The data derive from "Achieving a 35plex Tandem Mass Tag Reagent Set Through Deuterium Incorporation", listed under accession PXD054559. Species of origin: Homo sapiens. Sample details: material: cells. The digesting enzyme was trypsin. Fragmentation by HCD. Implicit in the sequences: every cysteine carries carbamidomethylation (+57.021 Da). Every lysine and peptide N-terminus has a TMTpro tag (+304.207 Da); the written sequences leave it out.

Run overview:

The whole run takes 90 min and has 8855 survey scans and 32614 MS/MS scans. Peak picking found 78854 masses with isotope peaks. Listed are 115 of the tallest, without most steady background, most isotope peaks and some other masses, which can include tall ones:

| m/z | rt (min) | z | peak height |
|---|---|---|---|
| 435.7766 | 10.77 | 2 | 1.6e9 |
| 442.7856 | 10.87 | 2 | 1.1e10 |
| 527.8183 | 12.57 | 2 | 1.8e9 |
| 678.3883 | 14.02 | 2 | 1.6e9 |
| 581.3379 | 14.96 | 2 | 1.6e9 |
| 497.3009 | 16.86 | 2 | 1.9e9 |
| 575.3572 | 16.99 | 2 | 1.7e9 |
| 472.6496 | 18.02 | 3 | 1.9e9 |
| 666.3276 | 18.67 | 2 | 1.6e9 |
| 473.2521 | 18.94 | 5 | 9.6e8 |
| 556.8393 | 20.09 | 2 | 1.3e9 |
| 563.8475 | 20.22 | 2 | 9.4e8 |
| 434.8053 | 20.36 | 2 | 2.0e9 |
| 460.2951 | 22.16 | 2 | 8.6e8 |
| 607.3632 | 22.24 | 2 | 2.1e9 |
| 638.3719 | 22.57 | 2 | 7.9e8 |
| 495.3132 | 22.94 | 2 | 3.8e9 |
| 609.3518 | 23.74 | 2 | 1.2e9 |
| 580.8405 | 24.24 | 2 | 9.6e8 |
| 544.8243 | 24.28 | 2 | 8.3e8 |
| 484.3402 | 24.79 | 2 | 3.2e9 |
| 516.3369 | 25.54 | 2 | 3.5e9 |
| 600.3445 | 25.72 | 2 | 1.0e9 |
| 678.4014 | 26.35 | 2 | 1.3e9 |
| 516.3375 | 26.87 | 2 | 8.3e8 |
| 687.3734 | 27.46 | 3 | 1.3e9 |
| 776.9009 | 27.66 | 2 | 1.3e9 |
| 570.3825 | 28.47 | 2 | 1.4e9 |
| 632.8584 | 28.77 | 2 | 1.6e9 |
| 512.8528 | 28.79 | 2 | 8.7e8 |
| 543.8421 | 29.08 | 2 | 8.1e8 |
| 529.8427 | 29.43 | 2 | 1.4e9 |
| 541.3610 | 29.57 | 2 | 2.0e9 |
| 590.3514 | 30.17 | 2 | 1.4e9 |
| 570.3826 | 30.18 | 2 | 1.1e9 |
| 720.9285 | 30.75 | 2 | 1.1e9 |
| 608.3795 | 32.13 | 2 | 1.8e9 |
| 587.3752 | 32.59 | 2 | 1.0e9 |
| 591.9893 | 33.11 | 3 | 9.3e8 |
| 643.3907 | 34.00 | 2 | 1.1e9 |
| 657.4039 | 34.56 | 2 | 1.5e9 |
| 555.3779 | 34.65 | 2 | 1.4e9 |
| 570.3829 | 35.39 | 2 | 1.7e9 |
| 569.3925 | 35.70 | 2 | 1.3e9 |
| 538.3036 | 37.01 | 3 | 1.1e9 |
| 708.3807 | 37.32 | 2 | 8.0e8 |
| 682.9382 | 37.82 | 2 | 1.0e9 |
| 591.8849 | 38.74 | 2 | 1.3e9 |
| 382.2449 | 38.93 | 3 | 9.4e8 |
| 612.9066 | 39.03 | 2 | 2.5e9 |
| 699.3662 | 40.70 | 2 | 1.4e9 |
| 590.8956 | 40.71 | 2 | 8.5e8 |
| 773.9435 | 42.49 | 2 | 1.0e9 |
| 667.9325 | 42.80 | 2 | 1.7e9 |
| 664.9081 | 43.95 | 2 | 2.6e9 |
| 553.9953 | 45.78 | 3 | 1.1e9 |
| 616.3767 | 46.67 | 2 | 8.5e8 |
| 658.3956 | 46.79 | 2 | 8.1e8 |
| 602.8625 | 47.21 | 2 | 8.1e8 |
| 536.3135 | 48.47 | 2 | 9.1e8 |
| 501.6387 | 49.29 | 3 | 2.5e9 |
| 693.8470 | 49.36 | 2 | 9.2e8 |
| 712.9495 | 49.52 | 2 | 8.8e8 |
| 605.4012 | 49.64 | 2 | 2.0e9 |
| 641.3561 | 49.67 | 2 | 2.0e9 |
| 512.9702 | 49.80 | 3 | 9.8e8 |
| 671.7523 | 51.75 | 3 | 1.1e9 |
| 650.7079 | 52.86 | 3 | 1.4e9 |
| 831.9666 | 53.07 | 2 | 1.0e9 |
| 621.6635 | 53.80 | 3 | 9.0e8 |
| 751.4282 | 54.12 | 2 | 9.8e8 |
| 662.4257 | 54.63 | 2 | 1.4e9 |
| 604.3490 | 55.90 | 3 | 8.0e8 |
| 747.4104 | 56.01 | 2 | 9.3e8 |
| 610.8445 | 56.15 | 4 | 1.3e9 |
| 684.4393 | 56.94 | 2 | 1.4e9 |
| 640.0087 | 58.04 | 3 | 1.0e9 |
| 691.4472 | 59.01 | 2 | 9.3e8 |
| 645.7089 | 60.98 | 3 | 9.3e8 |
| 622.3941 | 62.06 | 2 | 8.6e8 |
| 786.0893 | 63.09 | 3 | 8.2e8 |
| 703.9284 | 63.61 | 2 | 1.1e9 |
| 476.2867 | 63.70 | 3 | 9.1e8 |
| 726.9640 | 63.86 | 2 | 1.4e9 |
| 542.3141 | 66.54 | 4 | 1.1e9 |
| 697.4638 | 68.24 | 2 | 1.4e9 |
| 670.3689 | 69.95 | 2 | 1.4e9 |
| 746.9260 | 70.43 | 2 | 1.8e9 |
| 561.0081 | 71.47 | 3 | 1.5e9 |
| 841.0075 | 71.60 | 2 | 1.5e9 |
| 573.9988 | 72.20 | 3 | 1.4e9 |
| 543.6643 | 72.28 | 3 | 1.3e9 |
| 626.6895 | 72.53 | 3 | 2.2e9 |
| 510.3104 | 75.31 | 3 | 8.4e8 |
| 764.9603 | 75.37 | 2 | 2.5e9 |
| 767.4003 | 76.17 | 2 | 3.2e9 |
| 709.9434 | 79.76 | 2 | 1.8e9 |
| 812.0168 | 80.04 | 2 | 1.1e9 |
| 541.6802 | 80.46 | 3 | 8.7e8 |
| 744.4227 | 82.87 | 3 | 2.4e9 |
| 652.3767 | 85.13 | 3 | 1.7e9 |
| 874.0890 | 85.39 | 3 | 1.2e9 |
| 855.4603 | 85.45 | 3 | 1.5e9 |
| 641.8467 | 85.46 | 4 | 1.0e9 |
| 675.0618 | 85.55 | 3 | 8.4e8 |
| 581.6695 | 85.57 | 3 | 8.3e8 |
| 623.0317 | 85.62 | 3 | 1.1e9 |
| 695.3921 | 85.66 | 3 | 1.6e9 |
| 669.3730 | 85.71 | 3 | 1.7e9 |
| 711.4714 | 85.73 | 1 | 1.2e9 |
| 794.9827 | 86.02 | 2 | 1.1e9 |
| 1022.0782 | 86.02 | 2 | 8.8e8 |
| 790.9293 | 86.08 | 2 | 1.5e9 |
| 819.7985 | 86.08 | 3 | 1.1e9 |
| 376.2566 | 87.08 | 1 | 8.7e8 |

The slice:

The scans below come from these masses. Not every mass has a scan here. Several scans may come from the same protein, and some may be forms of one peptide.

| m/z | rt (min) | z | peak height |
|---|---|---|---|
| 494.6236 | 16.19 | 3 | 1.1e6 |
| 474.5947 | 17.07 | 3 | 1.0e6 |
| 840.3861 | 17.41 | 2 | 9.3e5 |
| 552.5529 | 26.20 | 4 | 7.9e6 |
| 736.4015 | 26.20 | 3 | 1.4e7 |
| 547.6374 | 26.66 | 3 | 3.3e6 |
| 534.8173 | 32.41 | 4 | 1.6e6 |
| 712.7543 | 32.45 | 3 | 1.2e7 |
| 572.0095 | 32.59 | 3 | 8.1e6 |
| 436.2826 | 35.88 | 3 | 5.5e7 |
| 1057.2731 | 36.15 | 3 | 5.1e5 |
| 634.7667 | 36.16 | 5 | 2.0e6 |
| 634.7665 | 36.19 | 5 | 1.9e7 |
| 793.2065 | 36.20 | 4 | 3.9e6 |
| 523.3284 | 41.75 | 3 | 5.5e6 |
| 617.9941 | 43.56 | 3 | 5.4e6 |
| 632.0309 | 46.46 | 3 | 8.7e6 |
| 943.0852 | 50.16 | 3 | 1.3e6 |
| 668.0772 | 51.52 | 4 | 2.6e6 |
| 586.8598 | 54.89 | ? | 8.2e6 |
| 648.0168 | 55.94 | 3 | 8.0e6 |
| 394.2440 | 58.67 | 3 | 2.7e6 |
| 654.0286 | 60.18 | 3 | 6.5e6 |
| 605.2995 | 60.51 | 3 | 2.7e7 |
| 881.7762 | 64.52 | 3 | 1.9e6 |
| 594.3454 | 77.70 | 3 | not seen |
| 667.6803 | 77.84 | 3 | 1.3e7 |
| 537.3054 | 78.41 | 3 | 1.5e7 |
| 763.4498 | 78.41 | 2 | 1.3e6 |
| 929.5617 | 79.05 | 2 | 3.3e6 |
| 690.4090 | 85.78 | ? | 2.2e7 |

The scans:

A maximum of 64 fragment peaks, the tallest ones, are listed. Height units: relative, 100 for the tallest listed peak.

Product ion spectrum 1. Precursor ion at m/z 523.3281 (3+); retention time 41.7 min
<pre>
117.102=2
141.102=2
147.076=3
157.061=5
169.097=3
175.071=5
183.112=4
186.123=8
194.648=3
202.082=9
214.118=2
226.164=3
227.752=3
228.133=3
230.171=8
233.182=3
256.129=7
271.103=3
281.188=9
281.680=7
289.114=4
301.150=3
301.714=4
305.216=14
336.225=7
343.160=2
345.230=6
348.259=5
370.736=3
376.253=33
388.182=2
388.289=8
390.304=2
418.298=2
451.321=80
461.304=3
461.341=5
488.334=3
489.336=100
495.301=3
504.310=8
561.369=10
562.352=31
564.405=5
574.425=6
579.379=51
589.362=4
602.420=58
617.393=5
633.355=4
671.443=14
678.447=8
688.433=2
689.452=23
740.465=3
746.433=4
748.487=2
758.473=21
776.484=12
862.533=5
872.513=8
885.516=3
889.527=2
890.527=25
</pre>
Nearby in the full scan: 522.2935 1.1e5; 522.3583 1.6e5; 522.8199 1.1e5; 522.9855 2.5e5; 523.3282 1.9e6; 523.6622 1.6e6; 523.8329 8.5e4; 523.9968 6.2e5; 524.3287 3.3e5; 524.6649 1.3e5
Call: ALISSNVQK
Confidence: 99%
Protein: Kinesin-like protein KIF20B (KIF20B, Q96Q89)
What each peak is: 147.076: internal-SS-CO, 157.061: internal-SS-H2O, 175.071: internal-SS, 186.123: internal-NV-CO, 202.082: internal-SN, 214.118: internal-NV, 226.164: y1²⁺, 228.133: internal-VQ, 271.103: internal-SSN-H2O, 281.680: y2-NH3²⁺, 289.114: internal-SSN, 301.150: internal-SNV, 305.216: cleaved tag, 348.259: a1, 376.253: b1, 388.182: internal-SSNV, 451.321: y1, 461.341: a2, 489.336: b2, 561.369: y2-H2O, 562.352: y2-NH3, 574.425: a3, 579.379: y2, 602.420: b3, 671.443: b4-H2O, 678.447: y3, 689.452: b4, 748.487: a5, 758.473: b5-H2O, 776.484: b5, 862.533: a6, 872.513: b6-H2O, 890.527: b6

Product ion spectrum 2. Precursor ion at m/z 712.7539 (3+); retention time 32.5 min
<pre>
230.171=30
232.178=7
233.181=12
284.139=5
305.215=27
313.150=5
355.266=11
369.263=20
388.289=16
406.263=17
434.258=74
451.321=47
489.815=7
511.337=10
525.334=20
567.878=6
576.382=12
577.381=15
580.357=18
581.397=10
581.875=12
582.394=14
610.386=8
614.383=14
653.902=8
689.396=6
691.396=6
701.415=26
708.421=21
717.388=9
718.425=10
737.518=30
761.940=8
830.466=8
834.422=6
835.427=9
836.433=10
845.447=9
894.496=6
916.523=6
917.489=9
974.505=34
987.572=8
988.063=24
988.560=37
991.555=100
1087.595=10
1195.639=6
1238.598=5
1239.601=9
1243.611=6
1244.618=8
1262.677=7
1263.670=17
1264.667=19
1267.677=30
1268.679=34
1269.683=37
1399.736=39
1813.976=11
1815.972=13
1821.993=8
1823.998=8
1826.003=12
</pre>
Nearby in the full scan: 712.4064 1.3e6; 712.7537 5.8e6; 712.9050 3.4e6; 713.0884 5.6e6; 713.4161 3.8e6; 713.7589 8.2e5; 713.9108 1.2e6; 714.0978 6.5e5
Call: KPSGALGSESYK
Confidence: 99%
Protein: Histone-lysine N-methyltransferase EHMT1 (EHMT1, Q9H9B1)
What each peak is: 305.215: cleaved tag, 313.150: internal-PSGA, 369.263: b1²⁺, 451.321: y1, 489.815: b4²⁺, 525.334: b5²⁺, 581.875: b6²⁺, 610.386: b7²⁺, 614.383: y2, 653.902: b8²⁺, 701.415: y3, 718.425: b9²⁺, 737.518: b1, 761.940: b10²⁺, 830.466: y4, 917.489: y5, 974.505: y6, 1087.595: y7, 1399.736: y11

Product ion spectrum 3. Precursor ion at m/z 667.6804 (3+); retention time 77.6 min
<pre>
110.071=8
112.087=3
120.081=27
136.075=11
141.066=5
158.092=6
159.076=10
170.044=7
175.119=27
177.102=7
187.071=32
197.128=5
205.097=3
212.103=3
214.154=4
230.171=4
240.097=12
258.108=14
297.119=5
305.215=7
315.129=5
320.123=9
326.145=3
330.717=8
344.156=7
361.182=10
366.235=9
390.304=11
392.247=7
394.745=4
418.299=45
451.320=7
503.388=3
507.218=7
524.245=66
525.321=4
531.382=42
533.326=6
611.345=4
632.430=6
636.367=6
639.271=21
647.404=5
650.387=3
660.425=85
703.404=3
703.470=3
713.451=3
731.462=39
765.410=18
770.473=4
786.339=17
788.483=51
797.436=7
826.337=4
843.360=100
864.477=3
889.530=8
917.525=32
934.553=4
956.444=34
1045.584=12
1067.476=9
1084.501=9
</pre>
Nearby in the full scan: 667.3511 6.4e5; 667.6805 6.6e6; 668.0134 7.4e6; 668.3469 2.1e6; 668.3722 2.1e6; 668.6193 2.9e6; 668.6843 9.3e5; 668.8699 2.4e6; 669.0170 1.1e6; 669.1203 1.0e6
Call: LIEAGEQLGFDYGER
Confidence: 99%
Protein: Histone-lysine N-methyltransferase EHMT1 (EHMT1, Q9H9B1)
What each peak is: 112.087: Imm-R-NH3, 120.081: Imm-F, 136.075: Imm-Y, 158.092: y1-NH3, 159.076: internal-GE-CO, 175.119: y1, 177.102: internal-GF-CO, 187.071: internal-GE, 205.097: internal-GF, 240.097: internal-EQ-H2O, 258.108: internal-EQ, 297.119: internal-GEQ-H2O, 305.215: cleaved tag, 315.129: internal-GEQ, 320.123: internal-GFD, 344.156: y3-NH3, 361.182: y3, 390.304: a1, 418.299: b1, 503.388: a2, 507.218: y4-NH3, 524.245: y4, 531.382: b2, 632.430: a3, 639.271: y5, 660.425: b3, 703.470: a4, 713.451: b4-H2O, 731.462: b4, 770.473: b5-H2O, 786.339: y6, 788.483: b5, 826.337: y7-NH3, 843.360: y7, 889.530: a6, 917.525: b6, 956.444: y8, 1045.584: b7, 1067.476: y9-NH3, 1084.501: y9

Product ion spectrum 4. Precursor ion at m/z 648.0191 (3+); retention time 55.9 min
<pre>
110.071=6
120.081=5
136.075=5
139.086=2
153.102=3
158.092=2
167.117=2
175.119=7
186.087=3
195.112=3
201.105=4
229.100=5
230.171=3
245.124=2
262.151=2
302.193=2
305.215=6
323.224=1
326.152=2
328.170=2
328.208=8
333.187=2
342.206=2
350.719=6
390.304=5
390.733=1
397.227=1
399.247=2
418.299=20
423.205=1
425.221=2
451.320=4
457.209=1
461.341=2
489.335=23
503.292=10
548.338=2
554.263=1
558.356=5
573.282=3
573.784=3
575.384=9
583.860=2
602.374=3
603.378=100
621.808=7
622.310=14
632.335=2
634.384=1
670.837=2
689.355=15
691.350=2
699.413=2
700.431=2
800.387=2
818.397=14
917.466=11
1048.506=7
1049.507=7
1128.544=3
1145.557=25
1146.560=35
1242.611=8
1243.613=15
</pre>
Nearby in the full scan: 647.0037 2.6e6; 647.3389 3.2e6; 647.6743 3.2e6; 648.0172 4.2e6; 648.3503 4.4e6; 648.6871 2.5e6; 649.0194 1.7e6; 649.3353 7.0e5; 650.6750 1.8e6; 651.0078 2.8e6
Call: LANPPPMVEGEGLASR
Confidence: 99%
Protein: Ankyrin-3 (ANK3, Q12955)
What each peak is: 158.092: y1-NH3, 167.117: internal-PP-CO, 175.119: y1, 186.087: internal-AN, 195.112: internal-PP, 201.105: internal-PM-CO, 229.100: internal-PM, 245.124: y2-NH3, 262.151: y2, 305.215: cleaved tag, 326.152: internal-PPM, 328.170: internal-PMV, 333.187: y3, 390.304: a1, 418.299: b1, 423.205: internal-PPPM, 425.221: internal-PPMV, 457.209: internal-PMVE, 461.341: a2, 489.335: b2, 503.292: y5, 554.263: internal-PPMVE, 573.282: y11²⁺, 573.784: y11²⁺ 13C, 575.384: a3, 603.378: b3, 621.808: y12²⁺, 632.335: y6, 689.355: y7, 700.431: b4, 800.387: y8-H2O, 818.397: y8, 917.466: y9, 1048.506: y10, 1049.507: y10 13C, 1145.557: y11, 1146.560: y11 13C, 1242.611: y12

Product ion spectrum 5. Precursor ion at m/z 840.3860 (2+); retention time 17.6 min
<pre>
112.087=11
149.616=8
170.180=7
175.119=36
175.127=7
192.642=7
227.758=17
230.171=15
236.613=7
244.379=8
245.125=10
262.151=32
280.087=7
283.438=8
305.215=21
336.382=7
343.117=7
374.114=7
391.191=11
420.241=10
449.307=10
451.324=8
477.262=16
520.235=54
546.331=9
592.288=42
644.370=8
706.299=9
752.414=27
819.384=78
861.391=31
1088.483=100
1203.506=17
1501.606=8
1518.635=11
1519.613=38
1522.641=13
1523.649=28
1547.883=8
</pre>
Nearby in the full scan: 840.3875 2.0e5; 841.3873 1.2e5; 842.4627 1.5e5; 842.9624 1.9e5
Call: GDDGPDIADEESR
Confidence: 99%
Protein: Histone-lysine N-methyltransferase 2D (KMT2D, O14686)
What each peak is: 112.087: Imm-R-NH3, 175.119: y1, 245.125: y2-NH3, 262.151: y2, 305.215: cleaved tag, 391.191: y3, 477.262: b2, 520.235: y4, 592.288: b3, 706.299: y6, 819.384: y7, 861.391: b6, 1088.483: y10, 1203.506: y11

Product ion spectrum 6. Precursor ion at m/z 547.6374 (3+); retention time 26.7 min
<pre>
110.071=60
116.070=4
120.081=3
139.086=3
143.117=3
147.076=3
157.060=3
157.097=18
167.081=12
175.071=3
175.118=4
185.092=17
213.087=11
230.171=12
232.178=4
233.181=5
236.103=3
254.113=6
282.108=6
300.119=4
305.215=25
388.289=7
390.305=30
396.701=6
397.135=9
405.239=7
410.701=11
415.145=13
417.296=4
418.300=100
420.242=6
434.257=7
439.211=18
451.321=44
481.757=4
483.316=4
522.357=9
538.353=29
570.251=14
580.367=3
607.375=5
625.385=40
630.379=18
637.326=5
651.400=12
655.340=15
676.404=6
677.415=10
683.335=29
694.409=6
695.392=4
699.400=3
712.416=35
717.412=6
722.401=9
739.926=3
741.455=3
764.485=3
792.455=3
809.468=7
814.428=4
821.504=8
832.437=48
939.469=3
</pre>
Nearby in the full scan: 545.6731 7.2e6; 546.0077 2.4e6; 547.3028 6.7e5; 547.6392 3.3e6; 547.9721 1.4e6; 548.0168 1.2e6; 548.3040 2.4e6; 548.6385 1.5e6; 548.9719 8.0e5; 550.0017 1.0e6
Call: IPDSDPSSSK
Confidence: 99%
Protein: Squalene synthase (FDFT1, P37268)
What each peak is: 147.076: internal-SS-CO, 157.060: internal-SS-H2O, 157.097: internal-PS-CO, 167.081: internal-PS-H2O, 175.071: internal-SS, 185.092: internal-PS, 213.087: internal-PD, 282.108: internal-PDS-H2O, 300.119: internal-PDS, 305.215: cleaved tag, 390.305: a1, 405.239: y5²⁺, 415.145: internal-PDSD, 418.300: b1, 451.321: y1, 538.353: y2, 607.375: y3-H2O, 625.385: y3, 630.379: b3, 694.409: y4-H2O, 695.392: y4-NH3, 699.400: b4-H2O, 712.416: y4, 717.412: b4, 809.468: y5, 814.428: b5-H2O, 832.437: b5

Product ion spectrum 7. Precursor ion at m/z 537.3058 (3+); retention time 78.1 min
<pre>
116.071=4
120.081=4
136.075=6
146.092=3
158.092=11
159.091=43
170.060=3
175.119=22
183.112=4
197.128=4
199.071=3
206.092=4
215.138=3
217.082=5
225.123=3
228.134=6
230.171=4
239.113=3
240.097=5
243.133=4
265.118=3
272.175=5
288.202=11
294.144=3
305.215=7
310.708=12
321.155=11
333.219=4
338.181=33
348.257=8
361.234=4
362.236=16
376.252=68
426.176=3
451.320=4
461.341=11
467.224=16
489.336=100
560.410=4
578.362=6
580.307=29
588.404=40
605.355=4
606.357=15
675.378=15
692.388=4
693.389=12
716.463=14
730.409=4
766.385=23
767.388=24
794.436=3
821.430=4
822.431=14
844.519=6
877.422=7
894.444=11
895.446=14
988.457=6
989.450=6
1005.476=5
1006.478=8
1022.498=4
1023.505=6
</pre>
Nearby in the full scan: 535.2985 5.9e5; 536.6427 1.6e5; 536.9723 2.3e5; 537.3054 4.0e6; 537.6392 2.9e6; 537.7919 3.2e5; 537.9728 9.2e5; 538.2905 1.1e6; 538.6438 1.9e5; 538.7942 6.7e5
Call: AIVQQWLEYR
Confidence: 99%
Protein: Eukaryotic translation elongation factor 1 epsilon-1 (EEF1E1, O43324)
What each peak is: 136.075: Imm-Y, 158.092: y1-NH3, 159.091: Imm-W, 175.119: y1, 215.138: internal-LE-CO, 225.123: internal-LE-H2O, 228.134: internal-VQ, 243.133: internal-LE, 305.215: cleaved tag, 321.155: y2-NH3, 338.181: y2, 348.257: a1, 376.252: b1, 461.341: a2, 467.224: y3, 489.336: b2, 560.410: a3, 580.307: y4, 588.404: b3, 716.463: b4, 766.385: y5, 844.519: b5, 877.422: y6-NH3, 894.444: y6, 1005.476: y7-NH3, 1022.498: y7

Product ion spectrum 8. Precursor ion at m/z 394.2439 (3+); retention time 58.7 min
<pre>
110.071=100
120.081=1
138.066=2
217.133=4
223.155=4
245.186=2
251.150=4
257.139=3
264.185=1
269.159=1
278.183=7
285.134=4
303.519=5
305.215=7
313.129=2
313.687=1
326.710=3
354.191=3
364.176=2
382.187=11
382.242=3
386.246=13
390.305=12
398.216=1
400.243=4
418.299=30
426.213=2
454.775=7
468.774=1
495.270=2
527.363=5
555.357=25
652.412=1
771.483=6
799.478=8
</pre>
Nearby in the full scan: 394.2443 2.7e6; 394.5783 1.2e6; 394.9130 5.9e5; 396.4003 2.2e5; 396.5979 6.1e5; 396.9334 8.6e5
Call: IHPFHIL
Confidence: 90%
Protein: RNA-binding protein RO60 (RO60, P10155)
What each peak is: 110.071: Imm-H, 120.081: Imm-F, 223.155: internal-HI-CO, 245.186: y2, 251.150: internal-HI, 257.139: internal-FH-CO, 278.183: b2²⁺, 285.134: internal-FH, 305.215: cleaved tag, 313.687: y5²⁺, 326.710: b3²⁺, 382.187: internal-HPF, 382.242: y3, 390.305: a1, 398.216: internal-FHI, 400.243: b4²⁺, 418.299: b1, 468.774: b5²⁺, 495.270: internal-PFHI, 527.363: a2, 555.357: b2, 652.412: b3, 771.483: a4, 799.478: b4

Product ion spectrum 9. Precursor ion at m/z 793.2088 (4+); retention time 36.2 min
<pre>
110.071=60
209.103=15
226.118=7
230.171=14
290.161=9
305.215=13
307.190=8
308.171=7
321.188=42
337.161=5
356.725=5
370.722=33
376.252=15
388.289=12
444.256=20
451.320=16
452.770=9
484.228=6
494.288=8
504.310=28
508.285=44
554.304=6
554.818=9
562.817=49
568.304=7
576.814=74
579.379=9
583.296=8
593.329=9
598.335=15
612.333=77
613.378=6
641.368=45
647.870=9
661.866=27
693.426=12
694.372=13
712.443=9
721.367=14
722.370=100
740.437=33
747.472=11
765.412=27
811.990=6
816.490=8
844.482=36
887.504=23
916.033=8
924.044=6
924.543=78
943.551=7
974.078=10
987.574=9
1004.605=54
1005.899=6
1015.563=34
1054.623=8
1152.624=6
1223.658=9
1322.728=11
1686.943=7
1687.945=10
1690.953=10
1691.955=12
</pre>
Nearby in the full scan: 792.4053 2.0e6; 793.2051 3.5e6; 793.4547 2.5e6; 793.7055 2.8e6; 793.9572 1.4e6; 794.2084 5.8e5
Call: AQHVFQHAVPQEGKPITNQK
Confidence: 99%
Protein: Bleomycin hydrolase (BLMH, Q13867)
What each peak is: 110.071: Imm-H, 209.103: internal-HA, 226.118: internal-PQ, 305.215: cleaved tag, 308.171: internal-HAV, 321.188: b3²⁺, 337.161: internal-QHA, 370.722: b4²⁺, 376.252: b1, 444.256: b5²⁺, 451.320: y1, 484.228: internal-FQHA, 494.288: y6-NH3²⁺, 504.310: b2, 508.285: b6²⁺, 568.304: b7-NH3²⁺, 576.814: b7²⁺, 579.379: y2, 612.333: b8²⁺, 613.378: a3, 641.368: b3, 661.866: b9²⁺, 693.426: y3, 712.443: a4, 740.437: b4, 747.472: y8²⁺, 765.412: b11-H2O²⁺, 811.990: y9²⁺, 844.482: internal-PQEGK, 887.504: b5, 916.033: y11-NH3²⁺, 924.543: y11²⁺, 974.078: y12²⁺, 987.574: y6-NH3, 1004.605: y6, 1015.563: b6, 1152.624: b7, 1223.658: b8, 1322.728: b9

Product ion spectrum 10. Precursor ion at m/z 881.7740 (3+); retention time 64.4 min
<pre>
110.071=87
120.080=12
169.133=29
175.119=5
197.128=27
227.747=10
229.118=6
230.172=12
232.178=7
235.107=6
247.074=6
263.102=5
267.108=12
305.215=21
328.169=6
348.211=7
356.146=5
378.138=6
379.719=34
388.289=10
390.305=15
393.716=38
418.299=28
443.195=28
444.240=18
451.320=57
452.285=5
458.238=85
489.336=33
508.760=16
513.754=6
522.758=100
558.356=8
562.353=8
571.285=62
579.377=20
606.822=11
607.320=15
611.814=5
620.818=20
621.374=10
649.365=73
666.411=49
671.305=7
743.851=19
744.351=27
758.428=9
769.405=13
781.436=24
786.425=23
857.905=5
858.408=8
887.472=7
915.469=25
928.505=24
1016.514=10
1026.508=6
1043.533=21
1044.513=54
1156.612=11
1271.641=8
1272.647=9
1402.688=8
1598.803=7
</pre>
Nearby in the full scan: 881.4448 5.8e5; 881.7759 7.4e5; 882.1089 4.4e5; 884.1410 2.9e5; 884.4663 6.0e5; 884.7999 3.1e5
Call: IACHEEPVMDLDFDSQK picked at isotope +1
Confidence: 99%
Protein: Guanine nucleotide-binding protein subunit beta-like protein 1 (GNB1L, Q9BYB4)
What each peak is: 110.071: Imm-H, 120.080: Imm-F, 169.133: internal-PV-CO, 197.128: internal-PV, 229.118: internal-DL, 235.107: internal-DF-CO, 247.074: internal-MD, 263.102: internal-DF, 267.108: internal-HE, 305.215: cleaved tag, 328.169: internal-PVM, 356.146: internal-EEP, 390.305: a1, 393.716: b4²⁺, 418.299: b1, 443.195: internal-PVMD, 451.320: y1, 458.238: b5²⁺, 489.336: b2, 513.754: b6-H2O²⁺, 522.758: b6²⁺, 562.353: y2-NH3, 571.285: b7²⁺, 579.377: y2, 611.814: b8-H2O²⁺, 620.818: b8²⁺, 621.374: a3, 649.365: b3, 666.411: y3, 671.305: internal-PVMDLD, 743.851: b10²⁺, 744.351: b10²⁺ 13C, 758.428: a4, 781.436: y4, 786.425: b4, 857.905: b12²⁺, 858.408: b12²⁺ 13C, 887.472: a5, 915.469: b5, 928.505: y5, 1016.514: a6, 1026.508: b6-H2O, 1043.533: y6, 1044.513: b6, 1156.612: y7, 1271.641: y8, 1272.647: y8 13C, 1402.688: y9, 1598.803: y11

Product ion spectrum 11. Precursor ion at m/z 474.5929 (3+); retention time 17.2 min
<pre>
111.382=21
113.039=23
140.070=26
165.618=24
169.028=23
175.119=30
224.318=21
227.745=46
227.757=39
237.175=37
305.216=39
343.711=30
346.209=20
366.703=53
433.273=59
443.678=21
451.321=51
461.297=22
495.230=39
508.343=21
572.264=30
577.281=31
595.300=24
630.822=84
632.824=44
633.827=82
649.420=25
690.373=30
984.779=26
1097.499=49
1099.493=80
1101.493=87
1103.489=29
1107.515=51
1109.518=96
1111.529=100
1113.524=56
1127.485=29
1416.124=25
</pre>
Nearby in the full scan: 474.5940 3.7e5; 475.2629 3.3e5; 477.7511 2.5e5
Call: no reliable match

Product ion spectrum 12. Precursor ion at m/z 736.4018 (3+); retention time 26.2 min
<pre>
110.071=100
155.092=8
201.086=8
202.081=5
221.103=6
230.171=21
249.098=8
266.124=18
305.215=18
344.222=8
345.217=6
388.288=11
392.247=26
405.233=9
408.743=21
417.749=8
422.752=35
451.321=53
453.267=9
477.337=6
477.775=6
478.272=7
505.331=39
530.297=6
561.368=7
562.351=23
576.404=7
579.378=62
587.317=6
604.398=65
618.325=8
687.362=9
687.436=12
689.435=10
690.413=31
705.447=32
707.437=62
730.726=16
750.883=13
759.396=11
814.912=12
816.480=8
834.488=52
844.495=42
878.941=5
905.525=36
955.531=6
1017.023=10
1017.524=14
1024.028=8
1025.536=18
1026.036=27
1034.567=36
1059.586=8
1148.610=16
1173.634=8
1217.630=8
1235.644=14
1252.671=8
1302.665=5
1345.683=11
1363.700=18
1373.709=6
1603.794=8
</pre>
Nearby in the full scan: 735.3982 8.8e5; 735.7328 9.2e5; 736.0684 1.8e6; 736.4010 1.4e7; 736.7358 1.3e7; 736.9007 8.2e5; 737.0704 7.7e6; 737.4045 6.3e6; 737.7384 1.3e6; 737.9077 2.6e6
Call: SLVTEAENSQHQQK
Confidence: 99%
Protein: Protein 4.1 (EPB41, P11171)
What each peak is: 110.071: Imm-H, 201.086: internal-EA, 202.081: internal-NS, 266.124: internal-QH, 305.215: cleaved tag, 392.247: b1, 422.752: y4²⁺, 451.321: y1, 477.337: a2, 478.272: y5-NH3²⁺, 505.331: b2, 530.297: y6²⁺, 561.368: y2-H2O, 562.351: y2-NH3, 576.404: a3, 579.378: y2, 587.317: y7²⁺, 604.398: b3, 687.362: y9²⁺, 687.436: b4-H2O, 690.413: y3-NH3, 705.447: b4, 707.437: y3, 730.726: prec-NH3³⁺, 750.883: b11²⁺, 814.912: b12²⁺, 816.480: b5-H2O, 834.488: b5, 844.495: y4, 878.941: b13²⁺, 905.525: b6, 955.531: y5-NH3, 1034.567: b7, 1059.586: y6, 1148.610: b8, 1173.634: y7, 1217.630: b9-H2O, 1235.644: b9, 1302.665: y8, 1345.683: b10-H2O, 1363.700: b10, 1373.709: y9, 1603.794: y11

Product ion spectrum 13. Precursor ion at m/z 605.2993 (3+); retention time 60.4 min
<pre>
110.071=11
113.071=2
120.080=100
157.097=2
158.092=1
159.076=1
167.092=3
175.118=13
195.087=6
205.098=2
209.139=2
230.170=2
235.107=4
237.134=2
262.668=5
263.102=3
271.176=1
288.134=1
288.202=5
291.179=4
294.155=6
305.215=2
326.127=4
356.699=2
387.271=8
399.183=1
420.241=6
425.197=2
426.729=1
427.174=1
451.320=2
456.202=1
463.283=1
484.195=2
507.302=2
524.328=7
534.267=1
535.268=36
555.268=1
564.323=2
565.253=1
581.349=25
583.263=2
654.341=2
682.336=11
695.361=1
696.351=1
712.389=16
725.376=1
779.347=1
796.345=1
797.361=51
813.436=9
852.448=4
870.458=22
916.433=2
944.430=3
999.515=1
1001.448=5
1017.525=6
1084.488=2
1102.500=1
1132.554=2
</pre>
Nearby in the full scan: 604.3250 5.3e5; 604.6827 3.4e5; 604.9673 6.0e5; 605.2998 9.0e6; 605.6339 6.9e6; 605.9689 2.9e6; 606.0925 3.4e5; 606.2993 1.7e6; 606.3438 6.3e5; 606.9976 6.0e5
Call: DDFDFGTMGHVIR
Confidence: 99%
Protein: NAD(P) transhydrogenase, mitochondrial (NNT, Q13423)
What each peak is: 110.071: Imm-H, 120.080: Imm-F, 158.092: y1-NH3, 159.076: internal-GT, 167.092: internal-GH-CO, 175.118: y1, 195.087: internal-GH, 205.098: internal-FG, 209.139: internal-HV-CO, 235.107: internal-DF-CO, 237.134: internal-HV, 262.668: y4²⁺, 263.102: internal-DF, 271.176: y2-NH3, 288.202: y2, 291.179: y5²⁺, 294.155: internal-GHV, 305.215: cleaved tag, 326.127: internal-MGH, 356.699: y6²⁺, 387.271: y3, 420.241: b1, 425.197: internal-MGHV, 426.729: y8-H2O²⁺, 427.174: internal-TMGH, 507.302: y4-NH3, 524.328: y4, 535.268: b2, 564.323: y5-NH3, 581.349: y5, 654.341: a3, 682.336: b3, 695.361: y6-NH3, 712.389: y6, 779.347: b4-H2O, 797.361: b4, 813.436: y7, 852.448: y8-H2O, 870.458: y8, 916.433: a5, 944.430: b5, 999.515: y9-H2O, 1001.448: b6, 1017.525: y9, 1084.488: b7-H2O, 1102.500: b7, 1132.554: y10

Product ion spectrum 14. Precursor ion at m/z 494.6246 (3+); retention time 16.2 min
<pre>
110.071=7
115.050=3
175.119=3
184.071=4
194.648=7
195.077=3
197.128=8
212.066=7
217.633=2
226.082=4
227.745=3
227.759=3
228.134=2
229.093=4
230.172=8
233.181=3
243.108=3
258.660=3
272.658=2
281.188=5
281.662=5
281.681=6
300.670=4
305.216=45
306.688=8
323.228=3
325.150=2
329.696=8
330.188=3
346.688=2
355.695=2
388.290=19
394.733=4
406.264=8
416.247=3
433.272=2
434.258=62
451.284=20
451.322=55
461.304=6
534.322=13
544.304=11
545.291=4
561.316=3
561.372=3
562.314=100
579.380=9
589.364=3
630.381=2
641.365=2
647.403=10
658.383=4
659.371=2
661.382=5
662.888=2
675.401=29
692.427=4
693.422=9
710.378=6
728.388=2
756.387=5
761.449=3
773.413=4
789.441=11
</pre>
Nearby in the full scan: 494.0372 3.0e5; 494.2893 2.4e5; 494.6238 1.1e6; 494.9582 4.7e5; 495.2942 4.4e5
Call: EQLNNQK
Confidence: 99%
Protein: Kinesin-like protein KIF20B (KIF20B, Q96Q89)
What each peak is: 228.134: internal-LN, 229.093: internal-NN, 243.108: internal-NQ, 281.681: y2-NH3²⁺, 305.216: cleaved tag, 406.264: a1, 434.258: b1, 451.322: y1, 534.322: a2, 544.304: b2-H2O, 545.291: b2-NH3, 561.372: y2-H2O, 562.314: b2, 579.380: y2, 647.403: a3, 675.401: b3, 693.422: y3, 761.449: a4, 789.441: b4

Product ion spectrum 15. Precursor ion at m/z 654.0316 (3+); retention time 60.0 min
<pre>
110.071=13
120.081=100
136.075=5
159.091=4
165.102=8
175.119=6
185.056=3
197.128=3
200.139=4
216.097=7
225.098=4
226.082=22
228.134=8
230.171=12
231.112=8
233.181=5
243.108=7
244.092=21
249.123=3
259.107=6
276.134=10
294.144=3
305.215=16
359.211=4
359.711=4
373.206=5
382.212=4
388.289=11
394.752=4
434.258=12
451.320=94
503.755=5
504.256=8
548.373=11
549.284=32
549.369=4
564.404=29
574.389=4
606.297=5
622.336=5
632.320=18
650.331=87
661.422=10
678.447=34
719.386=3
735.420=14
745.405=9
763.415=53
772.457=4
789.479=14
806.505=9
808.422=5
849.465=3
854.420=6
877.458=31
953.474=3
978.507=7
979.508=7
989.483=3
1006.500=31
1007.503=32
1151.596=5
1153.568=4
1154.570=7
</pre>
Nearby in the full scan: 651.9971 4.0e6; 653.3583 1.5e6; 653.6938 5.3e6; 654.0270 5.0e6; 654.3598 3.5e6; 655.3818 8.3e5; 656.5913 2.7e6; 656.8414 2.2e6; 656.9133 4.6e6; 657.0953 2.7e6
Call: EDTINEFQNLK picked at isotope +1
Confidence: 99%
Protein: Kinesin-like protein KIF20B (KIF20B, Q96Q89)
What each peak is: 120.081: Imm-F, 200.139: internal-IN-CO, 216.097: internal-NE-CO, 226.082: internal-NE-H2O, 228.134: internal-IN, 243.108: internal-QN, 244.092: internal-NE, 276.134: internal-FQ, 305.215: cleaved tag, 434.258: b1, 451.320: y1, 549.284: b2, 564.404: y2, 622.336: a3, 632.320: b3-H2O, 650.331: b3, 661.422: y3-NH3, 678.447: y3, 735.420: a4, 745.405: b4-H2O, 763.415: b4, 789.479: y4-NH3, 806.505: y4, 849.465: a5, 877.458: b5, 978.507: a6, 979.508: a6 13C, 989.483: b6-NH3, 1006.500: b6, 1007.503: b6 13C, 1153.568: b7, 1154.570: b7 13C

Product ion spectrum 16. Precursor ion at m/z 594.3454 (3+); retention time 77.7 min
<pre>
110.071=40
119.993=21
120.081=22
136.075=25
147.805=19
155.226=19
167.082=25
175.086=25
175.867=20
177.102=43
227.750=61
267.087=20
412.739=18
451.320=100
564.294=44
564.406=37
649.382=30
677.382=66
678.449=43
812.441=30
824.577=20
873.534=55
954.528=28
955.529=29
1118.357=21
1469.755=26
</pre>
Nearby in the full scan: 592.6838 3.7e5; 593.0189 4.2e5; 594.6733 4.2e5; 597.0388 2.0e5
Call: no confident match

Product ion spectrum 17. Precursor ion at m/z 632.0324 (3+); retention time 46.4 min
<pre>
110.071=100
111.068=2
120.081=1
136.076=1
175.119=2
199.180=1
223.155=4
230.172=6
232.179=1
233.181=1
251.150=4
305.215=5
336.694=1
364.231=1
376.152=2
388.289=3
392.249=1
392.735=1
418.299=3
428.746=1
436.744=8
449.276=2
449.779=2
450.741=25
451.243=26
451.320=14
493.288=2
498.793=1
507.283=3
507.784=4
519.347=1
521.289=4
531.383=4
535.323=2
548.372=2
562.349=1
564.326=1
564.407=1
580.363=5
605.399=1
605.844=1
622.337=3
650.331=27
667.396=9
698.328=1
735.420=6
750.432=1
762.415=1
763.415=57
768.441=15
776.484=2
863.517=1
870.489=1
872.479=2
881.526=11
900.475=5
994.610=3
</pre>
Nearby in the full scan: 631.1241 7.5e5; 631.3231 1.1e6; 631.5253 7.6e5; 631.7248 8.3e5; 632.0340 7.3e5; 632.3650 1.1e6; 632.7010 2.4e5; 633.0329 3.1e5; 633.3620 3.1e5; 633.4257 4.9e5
Call: SEELHIITSEK
Confidence: 99%
Protein: Centromere-associated protein E (CENPE, Q02224)
What each peak is: 110.071: Imm-H, 223.155: internal-LH-CO, 251.150: internal-LH, 305.215: cleaved tag, 392.249: b1, 450.741: b5²⁺, 451.243: b5²⁺ 13C, 451.320: y1, 507.283: b6²⁺, 521.289: b2, 562.349: y2-H2O, 580.363: y2, 622.337: a3, 650.331: b3, 667.396: y3, 735.420: a4, 750.432: y4-H2O, 763.415: b4, 768.441: y4, 863.517: y5-H2O, 872.479: a5, 881.526: y5, 900.475: b5, 994.610: y6

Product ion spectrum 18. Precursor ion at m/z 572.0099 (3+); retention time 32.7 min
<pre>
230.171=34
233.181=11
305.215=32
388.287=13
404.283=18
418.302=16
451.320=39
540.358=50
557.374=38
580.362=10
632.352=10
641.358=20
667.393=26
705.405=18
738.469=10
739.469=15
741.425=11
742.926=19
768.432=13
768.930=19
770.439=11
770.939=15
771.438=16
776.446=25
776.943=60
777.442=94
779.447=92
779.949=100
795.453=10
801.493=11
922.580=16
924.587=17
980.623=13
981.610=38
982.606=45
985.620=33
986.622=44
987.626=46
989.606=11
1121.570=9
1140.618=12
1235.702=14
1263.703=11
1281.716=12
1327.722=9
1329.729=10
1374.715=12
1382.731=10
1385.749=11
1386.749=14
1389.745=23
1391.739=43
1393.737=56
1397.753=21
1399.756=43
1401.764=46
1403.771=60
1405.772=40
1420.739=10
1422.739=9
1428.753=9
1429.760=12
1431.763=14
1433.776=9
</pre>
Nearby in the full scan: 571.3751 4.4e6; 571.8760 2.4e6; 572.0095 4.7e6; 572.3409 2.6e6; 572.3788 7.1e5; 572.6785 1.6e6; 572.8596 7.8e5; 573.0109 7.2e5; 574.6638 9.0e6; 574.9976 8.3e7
Call: IRPFTQSEK
Confidence: 99%
Protein: Kinesin-like protein KIF20B (KIF20B, Q96Q89)
What each peak is: 305.215: cleaved tag, 418.302: b1, 451.320: y1, 557.374: b2-NH3, 580.362: y2, 632.352: b8²⁺, 667.393: y3, 777.442: y4-H2O, 795.453: y4, 801.493: b4-NH3, 1140.618: y7, 1235.702: a8, 1263.703: b8

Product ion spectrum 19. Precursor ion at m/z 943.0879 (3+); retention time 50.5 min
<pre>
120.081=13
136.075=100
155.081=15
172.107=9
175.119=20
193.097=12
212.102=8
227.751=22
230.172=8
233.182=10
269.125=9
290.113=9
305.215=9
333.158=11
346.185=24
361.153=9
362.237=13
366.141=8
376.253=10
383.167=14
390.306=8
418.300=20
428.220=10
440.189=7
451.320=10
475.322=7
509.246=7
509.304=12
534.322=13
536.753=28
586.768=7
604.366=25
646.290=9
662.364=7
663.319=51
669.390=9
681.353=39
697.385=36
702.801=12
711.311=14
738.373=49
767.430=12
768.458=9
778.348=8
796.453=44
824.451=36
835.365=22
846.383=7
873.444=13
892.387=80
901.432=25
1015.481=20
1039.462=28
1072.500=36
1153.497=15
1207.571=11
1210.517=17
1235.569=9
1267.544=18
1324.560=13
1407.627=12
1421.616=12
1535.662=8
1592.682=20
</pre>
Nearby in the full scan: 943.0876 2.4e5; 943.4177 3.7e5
Call: unknown

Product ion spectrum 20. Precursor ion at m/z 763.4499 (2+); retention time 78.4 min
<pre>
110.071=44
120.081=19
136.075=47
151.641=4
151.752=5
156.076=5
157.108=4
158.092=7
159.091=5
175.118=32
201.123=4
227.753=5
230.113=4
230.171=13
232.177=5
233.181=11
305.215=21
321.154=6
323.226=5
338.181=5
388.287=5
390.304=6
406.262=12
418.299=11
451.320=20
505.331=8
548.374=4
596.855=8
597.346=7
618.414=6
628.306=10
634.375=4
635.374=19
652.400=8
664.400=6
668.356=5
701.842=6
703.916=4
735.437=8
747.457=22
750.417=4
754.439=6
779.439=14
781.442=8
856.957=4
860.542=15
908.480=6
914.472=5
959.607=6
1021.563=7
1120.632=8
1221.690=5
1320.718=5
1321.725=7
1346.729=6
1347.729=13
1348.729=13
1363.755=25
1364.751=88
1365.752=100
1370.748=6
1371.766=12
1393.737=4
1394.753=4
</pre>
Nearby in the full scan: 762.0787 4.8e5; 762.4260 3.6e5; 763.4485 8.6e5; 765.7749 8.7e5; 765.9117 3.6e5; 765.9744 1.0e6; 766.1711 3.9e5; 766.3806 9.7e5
Call: TVLELVTQYR
Confidence: 99%
Protein: 2'-5'-oligoadenylate synthase 3 (OAS3, Q9Y6K5)
What each peak is: 136.075: Imm-Y, 157.108: y1-H2O, 158.092: y1-NH3, 175.118: y1, 305.215: cleaved tag, 321.154: y2-NH3, 338.181: y2, 406.262: b1, 505.331: b2, 618.414: b3, 747.457: b4, 754.439: prec-H2O²⁺, 779.439: y6, 860.542: b5, 908.480: y7, 959.607: b6, 1021.563: y8, 1120.632: y9

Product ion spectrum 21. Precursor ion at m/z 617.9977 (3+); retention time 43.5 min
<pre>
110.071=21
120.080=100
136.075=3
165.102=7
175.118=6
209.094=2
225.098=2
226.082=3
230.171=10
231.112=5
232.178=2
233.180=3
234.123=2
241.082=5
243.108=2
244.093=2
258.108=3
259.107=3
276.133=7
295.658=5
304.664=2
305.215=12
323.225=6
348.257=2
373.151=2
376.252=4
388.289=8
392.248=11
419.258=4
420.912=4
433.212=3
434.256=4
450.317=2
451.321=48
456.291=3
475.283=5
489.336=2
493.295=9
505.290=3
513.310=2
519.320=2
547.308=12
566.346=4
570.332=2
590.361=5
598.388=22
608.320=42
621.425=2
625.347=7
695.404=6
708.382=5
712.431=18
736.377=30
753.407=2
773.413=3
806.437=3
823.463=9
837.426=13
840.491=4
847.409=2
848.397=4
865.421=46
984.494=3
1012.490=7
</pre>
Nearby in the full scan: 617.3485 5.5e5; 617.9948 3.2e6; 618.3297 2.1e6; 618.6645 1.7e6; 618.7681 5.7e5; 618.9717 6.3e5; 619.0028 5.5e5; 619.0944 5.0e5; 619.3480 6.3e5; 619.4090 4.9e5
Call: STDQEFQNFK
Confidence: 99%
Protein: Centromere-associated protein E (CENPE, Q02224)
What each peak is: 120.080: Imm-F, 243.108: internal-QN, 244.093: internal-DQ, 258.108: internal-QE, 276.133: internal-FQ, 305.215: cleaved tag, 392.248: b1, 451.321: y1, 475.283: b2-H2O, 493.295: b2, 598.388: y2, 608.320: b3, 695.404: y3-NH3, 708.382: a4, 712.431: y3, 736.377: b4, 823.463: y4-NH3, 837.426: a5, 840.491: y4, 847.409: b5-H2O, 848.397: b5-NH3, 865.421: b5, 984.494: a6, 1012.490: b6

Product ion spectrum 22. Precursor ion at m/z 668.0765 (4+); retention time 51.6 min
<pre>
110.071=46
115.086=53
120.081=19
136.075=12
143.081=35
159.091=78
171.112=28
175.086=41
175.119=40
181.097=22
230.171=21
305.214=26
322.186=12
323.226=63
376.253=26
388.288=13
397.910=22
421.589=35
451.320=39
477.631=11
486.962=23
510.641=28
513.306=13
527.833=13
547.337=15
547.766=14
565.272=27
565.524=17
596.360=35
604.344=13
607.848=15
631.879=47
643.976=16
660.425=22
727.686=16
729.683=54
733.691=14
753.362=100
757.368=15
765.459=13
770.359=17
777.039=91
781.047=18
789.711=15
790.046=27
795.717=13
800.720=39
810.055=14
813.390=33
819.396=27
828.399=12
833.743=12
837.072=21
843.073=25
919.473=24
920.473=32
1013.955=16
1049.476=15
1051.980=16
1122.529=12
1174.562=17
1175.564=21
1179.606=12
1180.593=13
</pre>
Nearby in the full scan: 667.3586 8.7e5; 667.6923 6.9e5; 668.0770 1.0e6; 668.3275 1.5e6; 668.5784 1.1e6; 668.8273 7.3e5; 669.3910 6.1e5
Call: none found

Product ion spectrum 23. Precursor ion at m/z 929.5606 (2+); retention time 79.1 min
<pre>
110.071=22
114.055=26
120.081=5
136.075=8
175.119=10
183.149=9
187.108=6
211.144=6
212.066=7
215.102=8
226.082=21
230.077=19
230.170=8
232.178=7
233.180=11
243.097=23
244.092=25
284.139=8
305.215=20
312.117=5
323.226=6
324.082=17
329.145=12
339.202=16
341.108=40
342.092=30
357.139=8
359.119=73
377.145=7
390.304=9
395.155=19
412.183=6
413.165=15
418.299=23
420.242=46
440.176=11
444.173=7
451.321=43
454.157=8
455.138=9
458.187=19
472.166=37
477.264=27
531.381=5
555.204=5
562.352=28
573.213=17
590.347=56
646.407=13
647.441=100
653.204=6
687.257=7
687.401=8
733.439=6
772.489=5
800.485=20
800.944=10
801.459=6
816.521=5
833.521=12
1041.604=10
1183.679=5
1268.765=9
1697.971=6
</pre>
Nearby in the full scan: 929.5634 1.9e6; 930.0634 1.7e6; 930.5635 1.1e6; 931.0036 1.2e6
Call: N(deam)GIPIQPWPVK
Confidence: 99%
Protein: 2'-5'-oligoadenylate synthase 3 (OAS3, Q9Y6K5)
What each peak is: 305.215: cleaved tag, 339.202: internal-PIQ, 420.242: b1, 451.321: y1, 477.264: b2, 562.352: a3, 590.347: b3, 647.441: y3, 687.401: b4, 772.489: a5, 800.485: b5, 833.521: y4, 1041.604: y6-NH3, 1268.765: y8

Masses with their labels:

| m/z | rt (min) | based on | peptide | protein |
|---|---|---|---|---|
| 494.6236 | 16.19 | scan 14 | EQLNNQK | KIF20B |
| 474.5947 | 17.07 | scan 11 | unlabelled | - |
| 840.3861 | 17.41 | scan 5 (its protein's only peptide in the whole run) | GDDGPDIADEESR | KMT2D (rests on one peptide) |
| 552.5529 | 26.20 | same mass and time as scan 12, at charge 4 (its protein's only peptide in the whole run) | SLVTEAENSQHQQK | EPB41 (rests on one peptide) |
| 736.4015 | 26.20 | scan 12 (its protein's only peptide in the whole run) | SLVTEAENSQHQQK | EPB41 (rests on one peptide) |
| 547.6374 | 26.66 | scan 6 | IPDSDPSSSK | FDFT1 |
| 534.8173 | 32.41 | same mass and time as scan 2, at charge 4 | KPSGALGSESYK | EHMT1 |
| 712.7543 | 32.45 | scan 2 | KPSGALGSESYK | EHMT1 |
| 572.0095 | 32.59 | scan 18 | IRPFTQSEK | KIF20B |
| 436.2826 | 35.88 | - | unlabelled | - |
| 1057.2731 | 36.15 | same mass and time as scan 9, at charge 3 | AQHVFQHAVPQEGKPITNQK | BLMH |
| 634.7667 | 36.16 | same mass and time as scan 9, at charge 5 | AQHVFQHAVPQEGKPITNQK | BLMH |
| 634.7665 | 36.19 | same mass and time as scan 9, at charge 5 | AQHVFQHAVPQEGKPITNQK | BLMH |
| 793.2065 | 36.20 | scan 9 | AQHVFQHAVPQEGKPITNQK | BLMH |
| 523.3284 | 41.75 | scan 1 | ALISSNVQK | KIF20B |
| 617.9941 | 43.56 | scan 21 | STDQEFQNFK | CENPE |
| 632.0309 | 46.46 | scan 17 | SEELHIITSEK | CENPE |
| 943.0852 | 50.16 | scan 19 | unlabelled | - |
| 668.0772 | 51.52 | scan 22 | unlabelled | - |
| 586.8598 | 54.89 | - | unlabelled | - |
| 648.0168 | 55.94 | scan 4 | LANPPPMVEGEGLASR | ANK3 |
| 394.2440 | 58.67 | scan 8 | IHPFHIL | RO60 |
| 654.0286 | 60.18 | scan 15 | EDTINEFQNLK picked at isotope +1 | KIF20B |
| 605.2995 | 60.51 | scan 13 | DDFDFGTMGHVIR | NNT |
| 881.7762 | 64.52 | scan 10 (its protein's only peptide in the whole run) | IACHEEPVMDLDFDSQK picked at isotope +1 | GNB1L (rests on one peptide) |
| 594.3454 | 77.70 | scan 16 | unlabelled | - |
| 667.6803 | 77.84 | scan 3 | LIEAGEQLGFDYGER | EHMT1 |
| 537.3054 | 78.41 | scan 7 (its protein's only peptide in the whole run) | AIVQQWLEYR | EEF1E1 (rests on one peptide) |
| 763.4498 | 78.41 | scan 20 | TVLELVTQYR | OAS3 |
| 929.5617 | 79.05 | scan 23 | N(deam)GIPIQPWPVK | OAS3 |
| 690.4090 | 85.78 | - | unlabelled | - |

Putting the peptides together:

- Scans 1, 14, 15 and 18: 4 peptides of Kinesin-like protein KIF20B (KIF20B, Q96Q89). These scans cover residues 65-73, 777-787, 1346-1352 and 1535-1543 of its 1820 residues.
- Scans 2 and 3: 2 peptides of Histone-lysine N-methyltransferase EHMT1 (EHMT1, Q9H9B1). These scans cover residues 451-462 and 1231-1245 of its 1298 residues.
- Scans 17 and 21: 2 peptides of Centromere-associated protein E (CENPE, Q02224). These scans cover residues 767-777 and 814-823 of its 2701 residues.
- Scans 20 and 23: 2 peptides of 2'-5'-oligoadenylate synthase 3 (OAS3, Q9Y6K5). These scans cover residues 997-1006 and 1074-1084 of its 1087 residues.